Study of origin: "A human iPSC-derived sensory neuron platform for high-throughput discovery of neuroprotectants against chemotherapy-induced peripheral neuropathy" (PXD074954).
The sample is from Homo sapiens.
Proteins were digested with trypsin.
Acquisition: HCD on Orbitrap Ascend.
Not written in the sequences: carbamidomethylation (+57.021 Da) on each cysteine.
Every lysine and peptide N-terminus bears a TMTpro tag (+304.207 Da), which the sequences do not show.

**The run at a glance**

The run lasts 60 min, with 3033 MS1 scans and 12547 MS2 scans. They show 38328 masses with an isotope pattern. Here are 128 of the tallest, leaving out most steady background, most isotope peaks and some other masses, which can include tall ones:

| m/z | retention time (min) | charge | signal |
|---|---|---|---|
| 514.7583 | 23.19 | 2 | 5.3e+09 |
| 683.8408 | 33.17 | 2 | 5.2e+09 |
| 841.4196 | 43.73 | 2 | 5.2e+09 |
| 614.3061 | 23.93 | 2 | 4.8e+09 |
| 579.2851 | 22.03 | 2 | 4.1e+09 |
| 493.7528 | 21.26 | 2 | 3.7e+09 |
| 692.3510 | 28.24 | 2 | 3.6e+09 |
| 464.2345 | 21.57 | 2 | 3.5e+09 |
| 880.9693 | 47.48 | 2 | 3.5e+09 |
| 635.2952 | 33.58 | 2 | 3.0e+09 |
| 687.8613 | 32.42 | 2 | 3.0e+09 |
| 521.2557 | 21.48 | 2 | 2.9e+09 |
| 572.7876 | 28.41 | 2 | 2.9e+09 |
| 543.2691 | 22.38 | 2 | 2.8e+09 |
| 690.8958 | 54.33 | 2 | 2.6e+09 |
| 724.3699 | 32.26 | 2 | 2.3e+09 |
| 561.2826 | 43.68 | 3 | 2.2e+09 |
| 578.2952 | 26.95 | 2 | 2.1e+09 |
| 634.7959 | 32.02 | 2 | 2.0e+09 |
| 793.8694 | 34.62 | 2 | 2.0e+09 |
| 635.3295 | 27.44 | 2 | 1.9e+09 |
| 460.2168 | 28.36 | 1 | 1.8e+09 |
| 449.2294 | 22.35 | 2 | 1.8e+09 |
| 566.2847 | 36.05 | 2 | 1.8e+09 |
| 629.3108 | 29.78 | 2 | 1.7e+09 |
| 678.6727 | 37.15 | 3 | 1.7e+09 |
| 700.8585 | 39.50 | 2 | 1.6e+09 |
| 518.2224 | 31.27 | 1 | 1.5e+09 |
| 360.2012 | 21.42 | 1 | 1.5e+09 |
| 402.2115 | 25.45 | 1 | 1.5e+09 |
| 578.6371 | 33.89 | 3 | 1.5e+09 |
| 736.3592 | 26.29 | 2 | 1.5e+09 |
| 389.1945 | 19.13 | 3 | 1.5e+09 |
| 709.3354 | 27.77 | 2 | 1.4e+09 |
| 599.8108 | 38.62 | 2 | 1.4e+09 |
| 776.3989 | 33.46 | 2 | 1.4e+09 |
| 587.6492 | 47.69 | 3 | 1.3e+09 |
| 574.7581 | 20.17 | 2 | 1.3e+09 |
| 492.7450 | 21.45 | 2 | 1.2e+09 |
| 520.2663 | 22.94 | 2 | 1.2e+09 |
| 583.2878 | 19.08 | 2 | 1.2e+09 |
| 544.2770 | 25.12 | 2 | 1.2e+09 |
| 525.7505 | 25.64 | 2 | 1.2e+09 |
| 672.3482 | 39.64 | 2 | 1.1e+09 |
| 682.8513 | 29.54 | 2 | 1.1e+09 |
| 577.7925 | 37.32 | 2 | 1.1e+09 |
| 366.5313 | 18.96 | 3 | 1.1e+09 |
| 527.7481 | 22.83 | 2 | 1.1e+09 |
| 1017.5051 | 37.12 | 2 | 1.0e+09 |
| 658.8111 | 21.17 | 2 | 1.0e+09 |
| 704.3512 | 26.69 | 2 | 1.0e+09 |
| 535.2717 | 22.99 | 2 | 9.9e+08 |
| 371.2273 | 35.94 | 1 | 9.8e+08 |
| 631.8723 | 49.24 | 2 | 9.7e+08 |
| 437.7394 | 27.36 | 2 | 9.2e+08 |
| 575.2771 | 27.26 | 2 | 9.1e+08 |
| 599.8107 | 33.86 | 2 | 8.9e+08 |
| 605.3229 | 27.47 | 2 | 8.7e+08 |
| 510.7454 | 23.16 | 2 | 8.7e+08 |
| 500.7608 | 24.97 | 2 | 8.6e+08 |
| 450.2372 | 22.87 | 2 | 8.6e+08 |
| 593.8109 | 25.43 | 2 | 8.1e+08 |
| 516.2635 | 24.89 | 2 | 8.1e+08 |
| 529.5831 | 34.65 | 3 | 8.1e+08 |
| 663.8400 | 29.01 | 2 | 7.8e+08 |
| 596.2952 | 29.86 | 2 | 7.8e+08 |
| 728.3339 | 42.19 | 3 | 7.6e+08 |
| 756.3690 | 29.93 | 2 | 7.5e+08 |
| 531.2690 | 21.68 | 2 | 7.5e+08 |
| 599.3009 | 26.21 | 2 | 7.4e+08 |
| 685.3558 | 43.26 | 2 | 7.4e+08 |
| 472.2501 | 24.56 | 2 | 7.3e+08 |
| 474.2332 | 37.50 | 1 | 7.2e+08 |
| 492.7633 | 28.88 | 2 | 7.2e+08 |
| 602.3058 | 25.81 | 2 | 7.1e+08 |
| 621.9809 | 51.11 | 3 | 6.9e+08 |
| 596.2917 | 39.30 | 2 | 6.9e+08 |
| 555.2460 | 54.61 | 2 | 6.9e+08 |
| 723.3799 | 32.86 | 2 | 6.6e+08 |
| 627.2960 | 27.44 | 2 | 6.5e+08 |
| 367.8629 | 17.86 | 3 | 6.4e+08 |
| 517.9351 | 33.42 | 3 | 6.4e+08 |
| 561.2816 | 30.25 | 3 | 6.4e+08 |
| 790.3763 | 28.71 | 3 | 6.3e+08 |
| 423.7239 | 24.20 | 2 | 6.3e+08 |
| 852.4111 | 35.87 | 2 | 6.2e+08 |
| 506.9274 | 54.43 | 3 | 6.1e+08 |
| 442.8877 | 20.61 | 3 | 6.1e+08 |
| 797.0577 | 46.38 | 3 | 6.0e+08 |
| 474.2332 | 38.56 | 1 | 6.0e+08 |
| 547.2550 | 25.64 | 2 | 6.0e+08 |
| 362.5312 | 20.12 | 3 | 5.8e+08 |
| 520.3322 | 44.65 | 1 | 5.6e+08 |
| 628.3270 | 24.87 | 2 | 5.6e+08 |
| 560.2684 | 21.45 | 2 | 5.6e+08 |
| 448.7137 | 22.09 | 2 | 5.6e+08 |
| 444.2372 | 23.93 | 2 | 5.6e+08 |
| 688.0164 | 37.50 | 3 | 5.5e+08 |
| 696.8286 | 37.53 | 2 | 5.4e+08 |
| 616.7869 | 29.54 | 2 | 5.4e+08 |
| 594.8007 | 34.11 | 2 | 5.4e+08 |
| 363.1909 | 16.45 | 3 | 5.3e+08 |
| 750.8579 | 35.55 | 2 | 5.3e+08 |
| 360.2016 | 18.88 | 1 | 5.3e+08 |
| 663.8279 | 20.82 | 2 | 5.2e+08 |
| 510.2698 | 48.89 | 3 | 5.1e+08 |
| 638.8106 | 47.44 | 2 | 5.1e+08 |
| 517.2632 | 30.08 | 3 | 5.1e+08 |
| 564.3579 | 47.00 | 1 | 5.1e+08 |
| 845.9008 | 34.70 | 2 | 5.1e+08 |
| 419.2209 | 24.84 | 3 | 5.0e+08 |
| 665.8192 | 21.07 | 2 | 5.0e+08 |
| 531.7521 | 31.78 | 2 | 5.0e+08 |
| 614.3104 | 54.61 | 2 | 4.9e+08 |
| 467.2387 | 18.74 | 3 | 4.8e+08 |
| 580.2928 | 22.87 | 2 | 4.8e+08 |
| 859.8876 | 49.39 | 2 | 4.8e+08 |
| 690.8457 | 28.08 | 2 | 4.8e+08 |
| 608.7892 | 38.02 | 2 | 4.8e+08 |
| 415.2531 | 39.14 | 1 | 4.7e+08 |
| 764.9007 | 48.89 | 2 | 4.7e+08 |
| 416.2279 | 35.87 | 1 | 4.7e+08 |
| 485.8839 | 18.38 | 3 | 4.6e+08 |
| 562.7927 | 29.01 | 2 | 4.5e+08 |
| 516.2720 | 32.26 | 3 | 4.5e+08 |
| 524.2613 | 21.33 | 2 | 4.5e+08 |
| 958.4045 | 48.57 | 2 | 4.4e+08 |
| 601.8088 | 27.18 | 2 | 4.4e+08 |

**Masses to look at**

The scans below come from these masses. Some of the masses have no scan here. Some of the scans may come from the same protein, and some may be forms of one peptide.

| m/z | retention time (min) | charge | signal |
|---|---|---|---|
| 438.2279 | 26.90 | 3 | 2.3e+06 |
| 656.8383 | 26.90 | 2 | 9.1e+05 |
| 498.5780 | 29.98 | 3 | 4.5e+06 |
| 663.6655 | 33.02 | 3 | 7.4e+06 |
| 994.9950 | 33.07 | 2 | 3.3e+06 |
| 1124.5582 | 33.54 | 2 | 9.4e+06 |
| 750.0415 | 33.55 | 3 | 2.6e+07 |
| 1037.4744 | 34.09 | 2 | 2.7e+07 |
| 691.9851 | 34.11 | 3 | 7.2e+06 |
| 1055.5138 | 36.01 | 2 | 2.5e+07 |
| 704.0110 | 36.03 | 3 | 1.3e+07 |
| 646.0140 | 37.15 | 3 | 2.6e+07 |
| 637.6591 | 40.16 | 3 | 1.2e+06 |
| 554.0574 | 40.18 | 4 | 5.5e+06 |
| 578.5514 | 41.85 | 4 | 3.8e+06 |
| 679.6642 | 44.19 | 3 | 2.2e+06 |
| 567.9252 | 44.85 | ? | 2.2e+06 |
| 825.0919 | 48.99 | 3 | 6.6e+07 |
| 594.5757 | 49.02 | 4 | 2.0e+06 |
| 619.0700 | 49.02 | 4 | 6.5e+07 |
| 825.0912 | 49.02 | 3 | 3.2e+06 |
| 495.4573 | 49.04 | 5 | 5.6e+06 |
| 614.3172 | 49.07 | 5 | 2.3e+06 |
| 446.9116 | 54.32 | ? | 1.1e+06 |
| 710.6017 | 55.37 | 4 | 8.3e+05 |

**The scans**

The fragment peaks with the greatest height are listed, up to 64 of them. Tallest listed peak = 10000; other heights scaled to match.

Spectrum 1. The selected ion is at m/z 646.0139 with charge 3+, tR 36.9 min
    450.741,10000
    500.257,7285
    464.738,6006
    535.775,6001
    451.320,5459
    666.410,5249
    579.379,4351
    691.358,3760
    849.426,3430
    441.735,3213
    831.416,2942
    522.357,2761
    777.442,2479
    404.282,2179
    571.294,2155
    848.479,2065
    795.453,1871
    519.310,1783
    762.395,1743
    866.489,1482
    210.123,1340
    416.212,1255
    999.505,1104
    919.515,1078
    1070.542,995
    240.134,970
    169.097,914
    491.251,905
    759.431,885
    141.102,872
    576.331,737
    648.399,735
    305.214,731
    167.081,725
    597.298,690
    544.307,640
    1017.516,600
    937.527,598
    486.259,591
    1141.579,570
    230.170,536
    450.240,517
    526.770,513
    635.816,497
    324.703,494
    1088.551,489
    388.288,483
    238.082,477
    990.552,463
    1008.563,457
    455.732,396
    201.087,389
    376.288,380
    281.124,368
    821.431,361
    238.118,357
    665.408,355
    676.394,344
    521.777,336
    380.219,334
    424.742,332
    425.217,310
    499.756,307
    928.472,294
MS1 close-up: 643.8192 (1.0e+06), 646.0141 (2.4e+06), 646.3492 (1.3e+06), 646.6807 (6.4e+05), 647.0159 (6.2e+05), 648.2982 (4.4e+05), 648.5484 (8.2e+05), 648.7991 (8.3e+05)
Marked peaks: y1 = 451.320, y2 = 522.357, y3 = 579.379, y4 = 666.410, y5 = 795.453, y6 = 866.489, y7 = 937.527, y8 = 1008.563, b1 = 404.282, b6 = 831.416, b7 = 928.472, b8 = 999.505, b9 = 1070.542, b10 = 1141.579, y4-H2O = 648.399, y4-H2O++ = 324.703, y5-H2O = 777.442, y6-H2O = 848.479, y6-H2O++ = 424.742, y7-H2O = 919.515, y8-H2O = 990.552, y9-H2O++ = 544.307, a1 = 376.288, internal-PAA = 240.134, tag ion = 305.214
What it could be:
1. VN[Ammonia-loss]GDASPAAAESGAK, 70%
Protein: Myristoylated alanine-rich C-kinase substrate (MARCKS, P29966), if the peptide is right

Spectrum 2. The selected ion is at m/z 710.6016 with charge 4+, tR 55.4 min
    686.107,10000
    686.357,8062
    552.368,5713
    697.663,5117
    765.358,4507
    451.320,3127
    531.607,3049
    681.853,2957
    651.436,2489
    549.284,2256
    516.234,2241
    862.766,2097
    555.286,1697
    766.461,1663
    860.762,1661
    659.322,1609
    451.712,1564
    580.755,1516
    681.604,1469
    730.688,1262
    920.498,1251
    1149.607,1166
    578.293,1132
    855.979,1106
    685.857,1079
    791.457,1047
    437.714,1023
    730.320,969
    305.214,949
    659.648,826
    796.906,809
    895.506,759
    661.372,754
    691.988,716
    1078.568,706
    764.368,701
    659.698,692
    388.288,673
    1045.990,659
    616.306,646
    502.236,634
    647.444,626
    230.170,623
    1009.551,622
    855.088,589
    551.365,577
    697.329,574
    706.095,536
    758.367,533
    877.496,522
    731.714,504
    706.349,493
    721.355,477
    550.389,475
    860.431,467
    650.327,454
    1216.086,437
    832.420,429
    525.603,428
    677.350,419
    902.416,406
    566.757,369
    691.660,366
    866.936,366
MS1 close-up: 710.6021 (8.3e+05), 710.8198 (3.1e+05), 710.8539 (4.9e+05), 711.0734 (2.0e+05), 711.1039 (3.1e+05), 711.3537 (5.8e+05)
Marked peaks: y1 = 451.320, y2 = 552.368, y3 = 651.436, y4 = 766.461, y5 = 895.506, y6 = 1009.551, y13+++ = 730.688, y14+++ = 764.368, b2 = 549.284, b3 = 650.327, b4 = 765.358, b5 = 902.416, b5++ = 451.712, b6++ = 516.234, b7++ = 580.755, b8++ = 796.906, b8+++ = 531.607, b9++ = 832.420, b9+++ = 555.286, b13+++ = 730.320, y5-H2O = 877.496, y7-H3PO4 = 1078.568, y8-H3PO4 = 1149.607, y9-H3PO4++ = 791.457, y10-H3PO4++ = 855.979, y11-H3PO4++ = 920.498, b10-H3PO4++ = 866.936, b13-H3PO4++ = 1045.990, prec-H3PO4++++ = 686.107, prec-H2O++++ = 706.095, prec-NH3++++ = 706.349, tag ion = 305.214, prec-H3PO4++++ 13C = 686.357
What it could be:
1. EDTDHEEKAS[Phospho]NEDVTK, 99%
Protein: PC4 and SFRS1-interacting protein (PSIP1, O75475)

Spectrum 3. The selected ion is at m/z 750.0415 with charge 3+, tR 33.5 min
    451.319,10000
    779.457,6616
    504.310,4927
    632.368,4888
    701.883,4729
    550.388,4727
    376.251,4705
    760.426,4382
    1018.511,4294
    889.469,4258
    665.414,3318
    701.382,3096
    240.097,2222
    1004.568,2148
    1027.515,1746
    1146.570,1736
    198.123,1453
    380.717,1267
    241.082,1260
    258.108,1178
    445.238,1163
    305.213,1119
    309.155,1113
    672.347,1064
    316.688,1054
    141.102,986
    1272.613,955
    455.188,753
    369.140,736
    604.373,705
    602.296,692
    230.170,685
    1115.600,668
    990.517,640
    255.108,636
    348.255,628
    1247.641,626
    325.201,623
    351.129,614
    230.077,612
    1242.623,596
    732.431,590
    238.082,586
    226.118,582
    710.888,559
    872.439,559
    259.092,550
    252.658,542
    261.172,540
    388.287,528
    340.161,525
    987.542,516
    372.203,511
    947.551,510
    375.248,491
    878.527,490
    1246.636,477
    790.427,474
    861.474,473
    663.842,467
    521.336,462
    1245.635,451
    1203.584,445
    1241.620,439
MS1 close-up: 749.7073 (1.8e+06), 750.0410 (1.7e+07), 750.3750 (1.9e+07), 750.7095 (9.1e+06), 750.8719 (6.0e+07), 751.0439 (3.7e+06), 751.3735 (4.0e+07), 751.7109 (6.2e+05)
Marked peaks: y1 = 451.319, y2 = 550.388, y3 = 665.414, y4 = 779.457, y5 = 878.527, b1 = 376.251, b2 = 504.310, b3 = 632.368, b4 = 760.426, b5 = 889.469, b6 = 1018.511, b7 = 1146.570, b8 = 1203.584, y6-H3PO4 = 947.551, y6-H2O = 1027.515, y7-H3PO4 = 1004.568, b5-NH3 = 872.439, b9-H3PO4 = 1272.613, a1 = 348.255, a3 = 604.373, a4 = 732.431, a5 = 861.474, a6 = 990.517, internal-ND = 230.077, internal-QE-H2O = 240.097, internal-EE-H2O = 241.082, internal-QE = 258.108, internal-EE = 259.092, tag ion = 305.213
What it could be:
1. AQQQEEQGS[Phospho]VNDVK, 99%
Protein: Ribosomal biogenesis protein LAS1L (LAS1L, Q9Y4W2)

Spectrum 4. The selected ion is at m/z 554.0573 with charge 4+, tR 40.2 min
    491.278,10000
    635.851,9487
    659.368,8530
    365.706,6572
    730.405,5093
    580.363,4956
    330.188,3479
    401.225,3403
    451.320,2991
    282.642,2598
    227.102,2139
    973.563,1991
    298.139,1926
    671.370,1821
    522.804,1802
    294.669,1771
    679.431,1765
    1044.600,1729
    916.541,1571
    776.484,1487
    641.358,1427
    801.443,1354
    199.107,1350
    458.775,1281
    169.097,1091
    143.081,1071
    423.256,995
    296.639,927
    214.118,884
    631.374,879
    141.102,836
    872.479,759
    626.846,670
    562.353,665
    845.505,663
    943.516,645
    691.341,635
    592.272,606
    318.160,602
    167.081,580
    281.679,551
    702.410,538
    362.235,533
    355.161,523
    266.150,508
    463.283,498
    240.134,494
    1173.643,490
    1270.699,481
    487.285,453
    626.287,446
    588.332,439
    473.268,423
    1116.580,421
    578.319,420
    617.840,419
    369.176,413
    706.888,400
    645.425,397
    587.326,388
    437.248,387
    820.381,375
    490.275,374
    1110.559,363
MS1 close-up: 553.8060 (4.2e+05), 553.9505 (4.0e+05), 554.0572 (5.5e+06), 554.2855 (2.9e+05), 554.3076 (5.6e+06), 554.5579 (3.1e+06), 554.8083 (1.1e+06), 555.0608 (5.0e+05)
Marked peaks: y1 = 451.320, y2 = 580.363, y3 = 679.431, y4 = 776.484, y5 = 845.505, y5++ = 423.256, y6 = 916.541, y6++ = 458.775, y7 = 973.563, y7++ = 487.285, y8 = 1044.600, y8++ = 522.804, y9 = 1173.643, y9++ = 587.326, y10 = 1270.699, y10++ = 635.851, y11++ = 671.370, y12++ = 706.888, b1 = 362.235, b2 = 491.278, b3 = 588.332, b4 = 659.368, b5 = 730.405, b6 = 801.443, b7 = 872.479, b8 = 943.516, y2-H2O = 562.353, y2-H2O++ = 281.679, y9-H2O++ = 578.319, y10-H2O++ = 626.846, b2-H2O = 473.268, b4-H2O = 641.358, a2 = 463.283, a4 = 631.374, a5 = 702.410, internal-PA-CO = 141.102, internal-AA = 143.081, internal-S[Dehydrated]P = 167.081, internal-PA = 169.097, internal-EP-CO = 199.107, internal-AAA = 214.118, internal-EP = 227.102, internal-PAA = 240.134, internal-S[Dehydrated]PV = 266.150, internal-EPA = 298.139, internal-PEAG = 355.161, internal-EPAA = 369.176
What it could be:
1. GEPAAAAAPEAGAS[Dehydrated]PVEK, 90%
Protein: Myristoylated alanine-rich C-kinase substrate (MARCKS, P29966)

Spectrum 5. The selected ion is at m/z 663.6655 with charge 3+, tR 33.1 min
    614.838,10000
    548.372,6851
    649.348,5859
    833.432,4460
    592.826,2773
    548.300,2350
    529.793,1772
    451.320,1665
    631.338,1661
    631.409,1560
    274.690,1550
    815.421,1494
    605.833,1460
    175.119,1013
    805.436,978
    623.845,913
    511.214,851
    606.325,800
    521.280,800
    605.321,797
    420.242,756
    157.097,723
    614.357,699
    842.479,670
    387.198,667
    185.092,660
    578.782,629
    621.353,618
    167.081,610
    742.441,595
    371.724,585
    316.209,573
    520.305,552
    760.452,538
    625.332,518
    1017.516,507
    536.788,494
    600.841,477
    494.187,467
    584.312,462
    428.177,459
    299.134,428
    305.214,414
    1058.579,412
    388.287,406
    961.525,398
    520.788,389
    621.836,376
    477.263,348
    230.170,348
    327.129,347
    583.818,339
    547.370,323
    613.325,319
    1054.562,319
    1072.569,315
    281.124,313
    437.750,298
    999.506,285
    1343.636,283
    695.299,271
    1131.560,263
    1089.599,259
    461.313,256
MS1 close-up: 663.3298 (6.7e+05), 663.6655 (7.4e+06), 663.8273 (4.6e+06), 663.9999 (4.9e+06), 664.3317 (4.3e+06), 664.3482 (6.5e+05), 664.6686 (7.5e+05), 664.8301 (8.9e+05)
Marked peaks: y1 = 451.320, y2 = 548.372, y2++ = 274.690, y7++ = 578.782, b1 = 420.242, b2 = 477.263, b3 = 548.300, b4 = 649.348, b6 = 833.432, b8 = 1017.516, b9 = 1131.560, y3-H3PO4 = 631.409, y3-H3PO4++ = 316.209, y4-H3PO4 = 760.452, y5-H3PO4++ = 437.750, y6-H3PO4 = 961.525, y7-H3PO4 = 1058.579, y7-H3PO4++ = 529.793, y9-H3PO4++ = 621.836, b4-H2O = 631.338, b6-H2O = 815.421, b8-H2O = 999.506, b11-H3PO4 = 1343.636, a3 = 520.305, a4 = 621.353, a6 = 805.436, internal-PS-CO = 157.097, internal-PS-H2O = 167.081, internal-PS = 185.092, internal-PSN-H2O = 281.124, internal-PSN = 299.134, internal-PSNE = 428.177, tag ion = 305.214
What it could be:
1. DGATPSPSNET[Phospho]PK, 99%
Protein: Myristoylated alanine-rich C-kinase substrate (MARCKS, P29966)

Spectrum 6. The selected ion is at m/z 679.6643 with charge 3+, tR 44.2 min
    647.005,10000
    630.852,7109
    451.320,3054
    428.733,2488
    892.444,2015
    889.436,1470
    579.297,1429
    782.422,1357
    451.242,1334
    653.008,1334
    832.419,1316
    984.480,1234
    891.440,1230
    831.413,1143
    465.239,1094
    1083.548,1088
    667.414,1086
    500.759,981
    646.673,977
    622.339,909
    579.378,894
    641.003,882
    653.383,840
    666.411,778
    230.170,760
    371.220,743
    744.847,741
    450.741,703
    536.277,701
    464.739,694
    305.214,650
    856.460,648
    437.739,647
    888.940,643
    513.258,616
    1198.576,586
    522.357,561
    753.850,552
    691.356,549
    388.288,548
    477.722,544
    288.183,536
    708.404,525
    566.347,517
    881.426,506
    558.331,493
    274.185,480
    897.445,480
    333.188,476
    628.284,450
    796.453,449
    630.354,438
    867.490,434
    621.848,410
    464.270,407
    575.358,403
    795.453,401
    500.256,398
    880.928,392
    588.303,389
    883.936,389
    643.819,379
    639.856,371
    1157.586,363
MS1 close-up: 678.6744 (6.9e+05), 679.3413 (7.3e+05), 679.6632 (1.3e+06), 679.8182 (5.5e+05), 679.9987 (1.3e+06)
Marked peaks: y1 = 451.320, y2 = 566.347, y3 = 653.383, y4 = 782.422, y5 = 897.445, y6 = 984.480, y7 = 1083.548, y8 = 1198.576, b2 = 575.358, b2++ = 288.183, b5++ = 477.722, b8++ = 628.284, b2-NH3 = 558.331, b4-H3PO4++ = 371.220, b5-H3PO4 = 856.460, b5-H3PO4++ = 428.733, b8-H3PO4 = 1157.586, b8-H3PO4++ = 579.297, b9-H3PO4++ = 643.819, b11-H3PO4++ = 744.847, prec-H3PO4+++ = 647.005, tag ion = 305.214
What it could be:
1. RNPS[Phospho]DVSDESDK, 99%
Protein: Neuron navigator 2 (NAV2, Q8IVL1)

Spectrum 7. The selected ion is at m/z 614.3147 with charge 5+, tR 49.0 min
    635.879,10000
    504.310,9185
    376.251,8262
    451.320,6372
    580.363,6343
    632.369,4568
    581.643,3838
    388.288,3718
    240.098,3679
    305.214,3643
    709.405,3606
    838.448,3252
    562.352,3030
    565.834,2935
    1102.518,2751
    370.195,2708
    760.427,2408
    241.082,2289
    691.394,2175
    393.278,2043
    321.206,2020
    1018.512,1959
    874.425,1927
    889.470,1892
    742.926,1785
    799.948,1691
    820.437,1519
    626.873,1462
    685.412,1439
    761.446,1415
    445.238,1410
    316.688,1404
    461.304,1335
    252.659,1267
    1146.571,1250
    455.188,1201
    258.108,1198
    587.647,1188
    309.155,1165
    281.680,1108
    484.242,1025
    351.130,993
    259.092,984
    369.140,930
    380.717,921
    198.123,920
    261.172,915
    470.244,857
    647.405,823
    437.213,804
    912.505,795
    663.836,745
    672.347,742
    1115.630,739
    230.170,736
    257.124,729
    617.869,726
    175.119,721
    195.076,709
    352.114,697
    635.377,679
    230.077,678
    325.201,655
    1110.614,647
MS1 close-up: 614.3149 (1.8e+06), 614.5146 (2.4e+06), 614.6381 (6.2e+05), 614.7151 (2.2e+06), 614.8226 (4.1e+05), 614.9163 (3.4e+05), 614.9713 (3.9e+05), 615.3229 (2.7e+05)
Compared with scan 3, the neutral mass is about 819.43 Da heavier. The peaks in common include scan 3's b1, b2, b3, b4, b5, b6, b7 and y1.
Marked peaks: y1 = 451.320, y2 = 580.363, y3 = 709.405, y4 = 838.448, y5++ = 635.879, y6++ = 685.412, y7++ = 742.926, y8++ = 799.948, b1 = 376.251, b2 = 504.310, b3 = 632.369, b4 = 760.427, b5 = 889.470, b6 = 1018.512, b7 = 1146.571, y2-H2O = 562.352, y2-H2O++ = 281.680, y3-H2O = 691.394, y4-H2O = 820.437, y5-H2O++ = 626.873, y11-H3PO4++ = 912.505, internal-ND = 230.077, internal-QE-H2O = 240.098, internal-EE-H2O = 241.082, internal-QQ = 257.124, internal-QE = 258.108, internal-EE = 259.092, internal-DVK = 647.405, internal-NDVK = 761.446, tag ion = 305.214
What it could be:
1. AQQQEEQGS[Phospho]VNDVKEEEK, 99%
Protein: Ribosomal biogenesis protein LAS1L (LAS1L, Q9Y4W2)

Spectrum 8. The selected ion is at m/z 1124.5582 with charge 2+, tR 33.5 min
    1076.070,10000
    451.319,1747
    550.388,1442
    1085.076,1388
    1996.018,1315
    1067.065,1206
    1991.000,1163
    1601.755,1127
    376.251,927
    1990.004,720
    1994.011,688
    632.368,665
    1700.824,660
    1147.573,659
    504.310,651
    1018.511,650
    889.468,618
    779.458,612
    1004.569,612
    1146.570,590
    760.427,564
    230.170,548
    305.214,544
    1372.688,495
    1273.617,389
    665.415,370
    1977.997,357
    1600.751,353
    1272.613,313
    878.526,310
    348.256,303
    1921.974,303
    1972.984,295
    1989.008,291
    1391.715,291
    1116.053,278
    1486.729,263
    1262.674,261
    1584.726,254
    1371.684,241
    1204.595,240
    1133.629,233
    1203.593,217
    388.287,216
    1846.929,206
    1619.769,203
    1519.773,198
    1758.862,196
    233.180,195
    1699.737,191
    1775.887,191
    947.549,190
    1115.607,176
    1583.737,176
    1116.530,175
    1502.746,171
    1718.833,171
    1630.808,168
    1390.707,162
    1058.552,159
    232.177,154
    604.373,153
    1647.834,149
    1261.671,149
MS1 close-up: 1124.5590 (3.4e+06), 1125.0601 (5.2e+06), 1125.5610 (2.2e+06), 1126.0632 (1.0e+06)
The same neutral mass as scan 3, at another charge and at about the same time. Recurring here: scan 3's b6, b7, b8, y1, y2, y3, y4 and y5.
Marked peaks: y1 = 451.319, y2 = 550.388, y3 = 665.415, y4 = 779.458, y5 = 878.526, b1 = 376.251, b2 = 504.310, b3 = 632.368, b4 = 760.427, b5 = 889.468, b6 = 1018.511, b7 = 1146.570, b8 = 1203.593, y6-H3PO4 = 947.549, y7-H3PO4 = 1004.569, y9-H3PO4 = 1261.671, y10-H3PO4 = 1390.707, b9-H3PO4 = 1272.613, b10-H3PO4 = 1371.684, b12-H3PO4 = 1600.751, a1 = 348.256, a3 = 604.373, prec-NH3++ = 1116.053, tag ion = 305.214, b7 13C = 1147.573, b8 13C = 1204.595, b9-H3PO4 13C = 1273.617
What it could be:
1. AQQQEEQGS[Phospho]VNDVK, 99%
Protein: Ribosomal biogenesis protein LAS1L (LAS1L, Q9Y4W2)

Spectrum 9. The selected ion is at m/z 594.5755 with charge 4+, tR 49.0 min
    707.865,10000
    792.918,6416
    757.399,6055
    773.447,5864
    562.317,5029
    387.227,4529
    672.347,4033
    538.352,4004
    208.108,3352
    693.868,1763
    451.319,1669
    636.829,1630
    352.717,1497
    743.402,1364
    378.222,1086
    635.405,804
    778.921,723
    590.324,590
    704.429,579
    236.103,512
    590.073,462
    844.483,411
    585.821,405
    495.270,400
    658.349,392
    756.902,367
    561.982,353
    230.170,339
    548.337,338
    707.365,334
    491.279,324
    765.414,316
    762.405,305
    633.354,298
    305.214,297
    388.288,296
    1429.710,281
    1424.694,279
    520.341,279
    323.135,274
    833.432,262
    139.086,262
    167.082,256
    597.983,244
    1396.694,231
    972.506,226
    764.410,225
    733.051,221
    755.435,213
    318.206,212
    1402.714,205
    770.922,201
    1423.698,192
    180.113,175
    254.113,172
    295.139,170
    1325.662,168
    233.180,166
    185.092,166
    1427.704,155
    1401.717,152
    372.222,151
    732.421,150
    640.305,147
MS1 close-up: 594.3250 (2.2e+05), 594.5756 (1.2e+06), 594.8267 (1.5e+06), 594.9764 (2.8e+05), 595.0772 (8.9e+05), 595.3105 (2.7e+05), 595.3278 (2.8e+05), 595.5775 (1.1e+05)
Marked peaks: y1 = 451.319, y2 = 538.352, y3 = 635.405, y3++ = 318.206, y4 = 704.429, y4++ = 352.717, b2 = 491.279, b3 = 562.317, b4 = 633.354, b6 = 833.432, b7++ = 495.270, b10++ = 636.829, b11++ = 672.347, b12++ = 707.865, b13++ = 757.399, b14++ = 792.918, y2-H2O = 520.341, y5-H2O = 773.447, y5-H2O++ = 387.227, y6-H2O = 844.483, b7-NH3 = 972.506, prec-H2O++++ = 590.073, prec-NH3++++ = 590.324, internal-S[Dehydrated]P-CO = 139.086, internal-S[Dehydrated]P = 167.082, internal-PS = 185.092, internal-SS[Dehydrated]P-H2O = 236.103, internal-SS[Dehydrated]P = 254.113, tag ion = 305.214
What it could be:
1. GEAAAERPGEAAVASS[Dehydrated]PSK, 85%
Protein: Myristoylated alanine-rich C-kinase substrate (MARCKS, P29966)

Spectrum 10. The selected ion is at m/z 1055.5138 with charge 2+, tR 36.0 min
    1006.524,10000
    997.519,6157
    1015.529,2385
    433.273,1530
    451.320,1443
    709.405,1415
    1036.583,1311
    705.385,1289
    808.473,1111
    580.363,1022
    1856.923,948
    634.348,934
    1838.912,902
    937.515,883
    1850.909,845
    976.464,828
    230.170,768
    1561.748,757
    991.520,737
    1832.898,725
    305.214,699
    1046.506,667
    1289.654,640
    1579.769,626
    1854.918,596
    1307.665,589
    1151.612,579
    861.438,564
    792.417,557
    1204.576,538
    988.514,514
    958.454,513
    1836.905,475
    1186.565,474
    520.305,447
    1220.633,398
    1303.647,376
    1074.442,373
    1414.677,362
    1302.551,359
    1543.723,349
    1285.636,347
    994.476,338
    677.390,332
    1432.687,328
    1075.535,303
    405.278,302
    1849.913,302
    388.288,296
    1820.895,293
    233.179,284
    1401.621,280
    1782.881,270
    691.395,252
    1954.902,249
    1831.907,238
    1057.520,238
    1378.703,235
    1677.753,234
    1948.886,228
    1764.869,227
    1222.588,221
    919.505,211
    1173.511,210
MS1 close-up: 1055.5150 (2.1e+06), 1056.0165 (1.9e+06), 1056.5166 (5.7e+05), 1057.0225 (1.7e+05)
Marked peaks: y1 = 451.320, y2 = 580.363, y3 = 709.405, y4 = 808.473, y5 = 937.515, y6 = 1036.583, y7 = 1151.612, y12 = 1677.753, b1 = 433.273, b2 = 520.305, b3 = 634.348, b4 = 705.385, b5 = 792.417, b7 = 1074.442, b8 = 1173.511, b9 = 1302.551, b10 = 1401.621, y3-H2O = 691.395, y5-H2O = 919.505, y8-H3PO4 = 1220.633, y9-H3PO4 = 1307.665, y10-H3PO4 = 1378.703, y12-H3PO4 = 1579.769, b6-H3PO4 = 861.438, b7-H3PO4 = 976.464, b8-H3PO4 = 1075.535, b9-H3PO4 = 1204.576, b10-H3PO4 = 1303.647, b11-H3PO4 = 1432.687, a1 = 405.278, a4 = 677.390, prec-H3PO4++ = 1006.524, prec-H2O++ = 1046.506, tag ion = 305.214
What it could be:
1. QSNASS[Phospho]DVEVEEK, 98%
Protein: PC4 and SFRS1-interacting protein (PSIP1, O75475)

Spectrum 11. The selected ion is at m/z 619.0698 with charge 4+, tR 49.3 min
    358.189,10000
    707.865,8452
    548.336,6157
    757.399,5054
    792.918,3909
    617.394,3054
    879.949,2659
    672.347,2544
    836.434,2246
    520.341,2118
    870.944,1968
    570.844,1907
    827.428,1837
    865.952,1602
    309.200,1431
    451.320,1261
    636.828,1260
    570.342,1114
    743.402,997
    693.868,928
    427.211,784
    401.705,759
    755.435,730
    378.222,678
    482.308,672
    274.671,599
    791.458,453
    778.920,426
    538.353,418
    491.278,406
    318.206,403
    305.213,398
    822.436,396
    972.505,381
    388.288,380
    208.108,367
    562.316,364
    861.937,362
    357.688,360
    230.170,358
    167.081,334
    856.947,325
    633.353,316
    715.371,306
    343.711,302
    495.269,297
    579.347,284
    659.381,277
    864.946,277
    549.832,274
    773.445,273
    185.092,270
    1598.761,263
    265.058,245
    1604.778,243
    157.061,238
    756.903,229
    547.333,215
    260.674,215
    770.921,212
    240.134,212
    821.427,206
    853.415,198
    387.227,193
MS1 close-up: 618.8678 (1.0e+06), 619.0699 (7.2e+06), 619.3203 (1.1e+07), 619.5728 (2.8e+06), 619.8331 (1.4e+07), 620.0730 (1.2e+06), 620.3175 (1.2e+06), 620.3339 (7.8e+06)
Compared with scan 9, the neutral mass is about 97.98 Da heavier. Shared peaks include that scan's b4, b7++, b10++, b11++, b12++, b13++, b14++ and y1. Moved by the same mass, divided by the ion's charge: that scan's y4++ to 401.705.
Marked peaks: y1 = 451.320, y3 = 715.371, y3++ = 358.189, y4++ = 401.705, b2 = 491.278, b3 = 562.316, b4 = 633.353, b7++ = 495.269, b10++ = 636.828, b11++ = 672.347, b12++ = 707.865, b13++ = 757.399, b14++ = 792.918, b15++ = 836.434, b16++ = 879.949, y2-H3PO4 = 520.341, y2-H3PO4++ = 260.674, y3-H3PO4 = 617.394, y3-H3PO4++ = 309.200, y5-H3PO4 = 791.458, b7-NH3 = 972.505, b15-H2O++ = 827.428, b16-H2O++ = 870.944, internal-SP-H2O = 167.081, internal-SP = 185.092, internal-PS[Phospho] = 265.058, tag ion = 305.213
What it could be:
1. GEAAAERPGEAAVASSPS[Phospho]K, 99%
Protein: Myristoylated alanine-rich C-kinase substrate (MARCKS, P29966)

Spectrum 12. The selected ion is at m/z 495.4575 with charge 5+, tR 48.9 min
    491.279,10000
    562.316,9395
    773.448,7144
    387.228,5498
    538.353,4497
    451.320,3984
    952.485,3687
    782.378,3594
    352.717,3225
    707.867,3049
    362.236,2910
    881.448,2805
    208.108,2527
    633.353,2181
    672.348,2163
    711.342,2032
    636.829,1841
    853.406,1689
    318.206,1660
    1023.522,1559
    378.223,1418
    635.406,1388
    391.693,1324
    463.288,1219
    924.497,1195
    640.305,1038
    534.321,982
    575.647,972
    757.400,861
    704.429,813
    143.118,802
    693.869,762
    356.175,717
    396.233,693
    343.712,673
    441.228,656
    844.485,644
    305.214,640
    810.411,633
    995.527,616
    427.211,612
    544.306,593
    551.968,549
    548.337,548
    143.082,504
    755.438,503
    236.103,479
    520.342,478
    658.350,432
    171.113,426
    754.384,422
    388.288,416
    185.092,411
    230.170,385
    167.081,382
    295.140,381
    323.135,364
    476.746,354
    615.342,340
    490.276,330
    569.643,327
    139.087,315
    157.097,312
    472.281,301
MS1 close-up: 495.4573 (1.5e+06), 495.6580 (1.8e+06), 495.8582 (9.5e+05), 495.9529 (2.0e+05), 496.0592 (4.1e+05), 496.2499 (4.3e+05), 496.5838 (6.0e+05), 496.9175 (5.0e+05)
Same neutral mass as scan 11, at another charge and at about the same time. A modification may sit on another residue here, which would move the fragments between the two sites. Recurring here: scan 11's b2, b3, b4, b10++, b11++, b12++, b13++ and y1.
Marked peaks: y1 = 451.320, y2 = 538.353, y3 = 635.406, y3++ = 318.206, b1 = 362.236, b2 = 491.279, b3 = 562.316, b4 = 633.353, b10++ = 636.829, b11++ = 672.348, b12++ = 707.867, b13++ = 757.400, y2-H2O = 520.342, y4-H3PO4 = 704.429, y4-H3PO4++ = 352.717, y5-H3PO4++ = 396.233, b3-H2O = 544.306, b4-H2O = 615.342, a2 = 463.288, a3 = 534.321, internal-AA = 143.082, internal-AV-CO = 143.118, internal-PS-CO = 157.097, internal-PS-H2O = 167.081, internal-AV = 171.113, internal-PS = 185.092, tag ion = 305.214
What it could be:
1. GEAAAERPGEAAVASS[Phospho]PSK, 98%
Protein: Myristoylated alanine-rich C-kinase substrate (MARCKS, P29966)

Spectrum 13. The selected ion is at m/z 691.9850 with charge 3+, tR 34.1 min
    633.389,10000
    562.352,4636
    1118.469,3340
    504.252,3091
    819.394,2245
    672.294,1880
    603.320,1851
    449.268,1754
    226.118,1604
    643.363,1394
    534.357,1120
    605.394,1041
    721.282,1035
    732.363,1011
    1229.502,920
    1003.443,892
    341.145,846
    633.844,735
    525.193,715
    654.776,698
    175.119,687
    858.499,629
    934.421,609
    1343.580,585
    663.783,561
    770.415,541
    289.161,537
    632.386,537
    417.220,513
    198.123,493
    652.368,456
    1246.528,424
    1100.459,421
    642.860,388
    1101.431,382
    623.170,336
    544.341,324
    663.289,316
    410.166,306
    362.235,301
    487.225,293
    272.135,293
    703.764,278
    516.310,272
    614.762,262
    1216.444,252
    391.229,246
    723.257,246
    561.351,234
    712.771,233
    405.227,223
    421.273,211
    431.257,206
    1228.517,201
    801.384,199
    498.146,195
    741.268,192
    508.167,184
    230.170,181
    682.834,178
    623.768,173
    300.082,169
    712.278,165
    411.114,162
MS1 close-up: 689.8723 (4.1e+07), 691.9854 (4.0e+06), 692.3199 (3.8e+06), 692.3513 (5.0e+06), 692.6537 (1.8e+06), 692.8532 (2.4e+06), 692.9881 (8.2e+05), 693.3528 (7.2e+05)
Marked peaks: y1 = 175.119, y2 = 289.161, y3 = 417.220, y4 = 504.252, y5 = 603.320, y6 = 732.363, y7 = 819.394, y8 = 934.421, y10 = 1216.444, y12++ = 721.282, b1 = 362.235, b2 = 449.268, b3 = 562.352, b4 = 633.389, b6 = 858.499, y2-NH3 = 272.135, y4-NH3 = 487.225, y7-H2O = 801.384, y9-H3PO4 = 1003.443, y10-H3PO4 = 1118.469, y11-H3PO4 = 1246.528, y11-H3PO4++ = 623.768, y12-H3PO4 = 1343.580, y12-H3PO4++ = 672.294, y12-H2O++ = 712.278, y12-NH3++ = 712.771, b2-H2O = 431.257, b3-H2O = 544.341, a2 = 421.273, a3 = 534.357, a4 = 605.394, internal-PQ-CO = 198.123, internal-PQ = 226.118, internal-PQD = 341.145, internal-PQDS[Phospho]D = 623.170
What it could be:
1. GSLAPQDS[Phospho]DSEVSQNR, 99%
Protein: Tyrosine-protein phosphatase non-receptor type 3 (PTPN3, P26045)

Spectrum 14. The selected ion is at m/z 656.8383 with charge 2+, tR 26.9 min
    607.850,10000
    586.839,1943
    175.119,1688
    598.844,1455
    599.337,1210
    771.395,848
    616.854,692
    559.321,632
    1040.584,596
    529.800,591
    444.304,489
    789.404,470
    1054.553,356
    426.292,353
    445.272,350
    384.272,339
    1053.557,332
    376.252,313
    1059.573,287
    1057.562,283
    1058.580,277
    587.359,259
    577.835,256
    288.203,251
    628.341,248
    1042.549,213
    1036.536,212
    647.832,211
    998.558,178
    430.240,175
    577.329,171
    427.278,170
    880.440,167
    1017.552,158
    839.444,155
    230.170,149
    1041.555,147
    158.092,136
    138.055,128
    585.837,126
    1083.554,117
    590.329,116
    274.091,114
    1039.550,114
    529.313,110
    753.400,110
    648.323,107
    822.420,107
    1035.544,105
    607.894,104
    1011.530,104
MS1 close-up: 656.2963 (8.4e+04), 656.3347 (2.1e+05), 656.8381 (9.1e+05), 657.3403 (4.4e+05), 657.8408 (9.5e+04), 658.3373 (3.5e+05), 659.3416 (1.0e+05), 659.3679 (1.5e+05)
Marked peaks: y1 = 175.119, y3 = 444.304, y4 = 559.321, b1 = 376.252, y1-NH3 = 158.092, y3-H2O = 426.292, y3-NH3 = 427.278, y6-NH3 = 753.400, y7-H3PO4 = 839.444, b2-H3PO4 = 445.272, b5-H3PO4 = 771.395, b7-H3PO4 = 1040.584, prec-H3PO4++ = 607.850, prec-H2O++ = 647.832, prec-NH3++ = 648.323
What it could be:
1. AS[Phospho]NPDLRR, 99%
Protein: TRAF2 and NCK-interacting protein kinase (TNIK, Q9UKE5) (or a close relative)

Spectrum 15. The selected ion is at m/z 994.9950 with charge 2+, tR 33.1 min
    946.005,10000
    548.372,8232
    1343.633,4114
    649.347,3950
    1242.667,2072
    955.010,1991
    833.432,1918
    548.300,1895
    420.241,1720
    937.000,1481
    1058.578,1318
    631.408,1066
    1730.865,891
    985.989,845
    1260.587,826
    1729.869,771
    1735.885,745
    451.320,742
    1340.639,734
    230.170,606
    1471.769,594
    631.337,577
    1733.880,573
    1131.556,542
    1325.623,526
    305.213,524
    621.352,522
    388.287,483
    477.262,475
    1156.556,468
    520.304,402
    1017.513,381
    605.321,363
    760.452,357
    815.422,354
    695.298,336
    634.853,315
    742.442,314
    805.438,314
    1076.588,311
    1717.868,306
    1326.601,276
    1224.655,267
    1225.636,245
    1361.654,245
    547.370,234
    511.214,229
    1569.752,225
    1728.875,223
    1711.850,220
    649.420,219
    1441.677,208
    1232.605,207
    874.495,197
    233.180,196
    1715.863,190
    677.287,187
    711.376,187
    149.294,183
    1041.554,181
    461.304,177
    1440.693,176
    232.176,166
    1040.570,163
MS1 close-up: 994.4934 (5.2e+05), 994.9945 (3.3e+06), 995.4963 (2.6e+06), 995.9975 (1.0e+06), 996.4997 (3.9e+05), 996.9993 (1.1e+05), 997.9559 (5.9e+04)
The same neutral mass as scan 5, in a different charge state and at about the same time. Recurring here: scan 5's b2, b3, b4, b6, b8, b9, y1 and y2.
Marked peaks: y1 = 451.320, y2 = 548.372, y7 = 1156.556, y9 = 1340.639, y10 = 1441.677, y12 = 1569.752, b1 = 420.241, b2 = 477.262, b3 = 548.300, b4 = 649.347, b6 = 833.432, b8 = 1017.513, b9 = 1131.556, y3-H3PO4 = 631.408, y3-H2O = 711.376, y4-H3PO4 = 760.452, y5-H3PO4 = 874.495, y7-H3PO4 = 1058.578, y9-H3PO4 = 1242.667, y12-H3PO4 = 1471.769, b4-H2O = 631.337, b6-H2O = 815.422, b11-H3PO4 = 1343.633, b12-H3PO4 = 1440.693, a3 = 520.304, a4 = 621.352, a6 = 805.438, prec-H3PO4++ = 946.005, prec-H2O++ = 985.989, tag ion = 305.213
What it could be:
1. DGATPSPSNET[Phospho]PK, 99%
Protein: Myristoylated alanine-rich C-kinase substrate (MARCKS, P29966)

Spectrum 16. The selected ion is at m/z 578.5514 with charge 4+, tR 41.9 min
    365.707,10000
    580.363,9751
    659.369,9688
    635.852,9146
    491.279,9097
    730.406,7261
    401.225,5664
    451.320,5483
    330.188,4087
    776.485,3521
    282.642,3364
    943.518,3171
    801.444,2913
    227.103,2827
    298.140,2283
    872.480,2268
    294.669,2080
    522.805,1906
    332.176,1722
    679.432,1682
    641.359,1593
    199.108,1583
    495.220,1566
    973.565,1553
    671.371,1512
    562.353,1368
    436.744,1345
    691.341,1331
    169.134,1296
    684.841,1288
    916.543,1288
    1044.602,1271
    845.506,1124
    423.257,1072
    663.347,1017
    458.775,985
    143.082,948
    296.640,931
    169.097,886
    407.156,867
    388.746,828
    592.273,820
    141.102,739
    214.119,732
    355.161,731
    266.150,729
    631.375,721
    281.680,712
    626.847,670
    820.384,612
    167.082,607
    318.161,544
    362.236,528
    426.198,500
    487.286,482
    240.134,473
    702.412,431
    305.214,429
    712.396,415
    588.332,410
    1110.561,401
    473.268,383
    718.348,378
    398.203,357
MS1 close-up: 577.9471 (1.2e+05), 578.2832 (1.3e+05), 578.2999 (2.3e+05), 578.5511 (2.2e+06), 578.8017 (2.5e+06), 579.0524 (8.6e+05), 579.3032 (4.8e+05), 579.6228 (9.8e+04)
Compared with scan 4, this peptide measures about 97.98 Da heavier. Recurring here: that scan's b5, b6, b7, b8, y1, y2, y3 and y4. Shifted by that mass, divided by the ion's charge: that scan's y10++ to 684.841.
Marked peaks: y1 = 451.320, y2 = 580.363, y3 = 679.432, y4 = 776.485, y4++ = 388.746, y10++ = 684.841, b1 = 362.236, b2 = 491.279, b3 = 588.332, b4 = 659.369, b5 = 730.406, b6 = 801.444, b7 = 872.480, b8 = 943.518, y2-H2O = 562.353, y2-H2O++ = 281.680, y5-H3PO4 = 845.506, y5-H3PO4++ = 423.257, y6-H3PO4 = 916.543, y6-H3PO4++ = 458.775, y7-H3PO4 = 973.565, y7-H3PO4++ = 487.286, y8-H3PO4 = 1044.602, y8-H3PO4++ = 522.805, y10-H3PO4++ = 635.852, y11-H3PO4++ = 671.371, b2-H2O = 473.268, b4-H2O = 641.359, b5-H2O = 712.396, a4 = 631.375, a5 = 702.412, internal-PA-CO = 141.102, internal-AA = 143.082, internal-PA = 169.097, internal-EP-CO = 199.108, internal-AAA = 214.119, internal-EP = 227.103, internal-PAA = 240.134, internal-EPA = 298.140, internal-PEAG = 355.161, internal-PEAGA = 426.198, tag ion = 305.214
What it could be:
1. GEPAAAAAPEAGAS[Phospho]PVEK, 99%
Protein: Myristoylated alanine-rich C-kinase substrate (MARCKS, P29966)

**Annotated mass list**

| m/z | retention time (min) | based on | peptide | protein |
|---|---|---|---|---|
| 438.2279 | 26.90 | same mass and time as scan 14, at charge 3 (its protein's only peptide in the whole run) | AS[Phospho]NPDLRR | TNIK (or a close relative) (rests on one peptide) |
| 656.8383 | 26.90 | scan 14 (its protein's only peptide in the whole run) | AS[Phospho]NPDLRR | TNIK (or a close relative) (rests on one peptide) |
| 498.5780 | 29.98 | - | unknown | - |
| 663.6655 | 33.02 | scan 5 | DGATPSPSNET[Phospho]PK | MARCKS |
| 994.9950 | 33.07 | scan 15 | DGATPSPSNET[Phospho]PK | MARCKS |
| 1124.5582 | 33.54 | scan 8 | AQQQEEQGS[Phospho]VNDVK | LAS1L |
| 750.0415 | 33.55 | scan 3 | AQQQEEQGS[Phospho]VNDVK | LAS1L |
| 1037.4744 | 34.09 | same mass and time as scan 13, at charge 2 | GSLAPQDS[Phospho]DSEVSQNR | PTPN3 |
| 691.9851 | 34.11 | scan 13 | GSLAPQDS[Phospho]DSEVSQNR | PTPN3 |
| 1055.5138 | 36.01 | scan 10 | QSNASS[Phospho]DVEVEEK | PSIP1 |
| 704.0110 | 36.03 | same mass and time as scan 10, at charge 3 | QSNASS[Phospho]DVEVEEK | PSIP1 |
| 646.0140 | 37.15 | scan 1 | VN[Ammonia-loss]GDASPAAAESGAK (uncertain) | MARCKS, if the peptide is right |
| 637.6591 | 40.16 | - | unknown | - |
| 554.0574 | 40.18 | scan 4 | GEPAAAAAPEAGAS[Dehydrated]PVEK | MARCKS |
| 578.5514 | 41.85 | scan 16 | GEPAAAAAPEAGAS[Phospho]PVEK | MARCKS |
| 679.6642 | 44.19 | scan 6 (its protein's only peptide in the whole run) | RNPS[Phospho]DVSDESDK | NAV2 (rests on one peptide) |
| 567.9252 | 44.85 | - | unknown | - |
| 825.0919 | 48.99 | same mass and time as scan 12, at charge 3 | GEAAAERPGEAAVASS[Phospho]PSK | MARCKS |
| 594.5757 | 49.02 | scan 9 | GEAAAERPGEAAVASS[Dehydrated]PSK | MARCKS |
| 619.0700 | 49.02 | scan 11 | GEAAAERPGEAAVASSPS[Phospho]K | MARCKS |
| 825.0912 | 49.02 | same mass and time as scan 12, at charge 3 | GEAAAERPGEAAVASS[Phospho]PSK | MARCKS |
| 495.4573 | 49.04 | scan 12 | GEAAAERPGEAAVASS[Phospho]PSK | MARCKS |
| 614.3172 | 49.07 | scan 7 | AQQQEEQGS[Phospho]VNDVKEEEK | LAS1L |
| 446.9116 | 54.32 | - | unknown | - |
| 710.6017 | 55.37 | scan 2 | EDTDHEEKAS[Phospho]NEDVTK | PSIP1 |

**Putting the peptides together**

- Scans 2 and 10: 2 peptides of PC4 and SFRS1-interacting protein (PSIP1, O75475). These scans cover residues 101-113 and 120-135 of its 530 residues.
- Scans 3, 7 and 8: 2 peptides of Ribosomal biogenesis protein LAS1L (LAS1L, Q9Y4W2). These scans cover residues 552-569 of its 734 residues.
- Scans 4, 5, 9, 11, 12, 15 and 16: 3 peptides of Myristoylated alanine-rich C-kinase substrate (MARCKS, P29966). These scans cover residues 12-30, 88-105 and 140-152 of its 332 residues. Scan 1 may belong here too.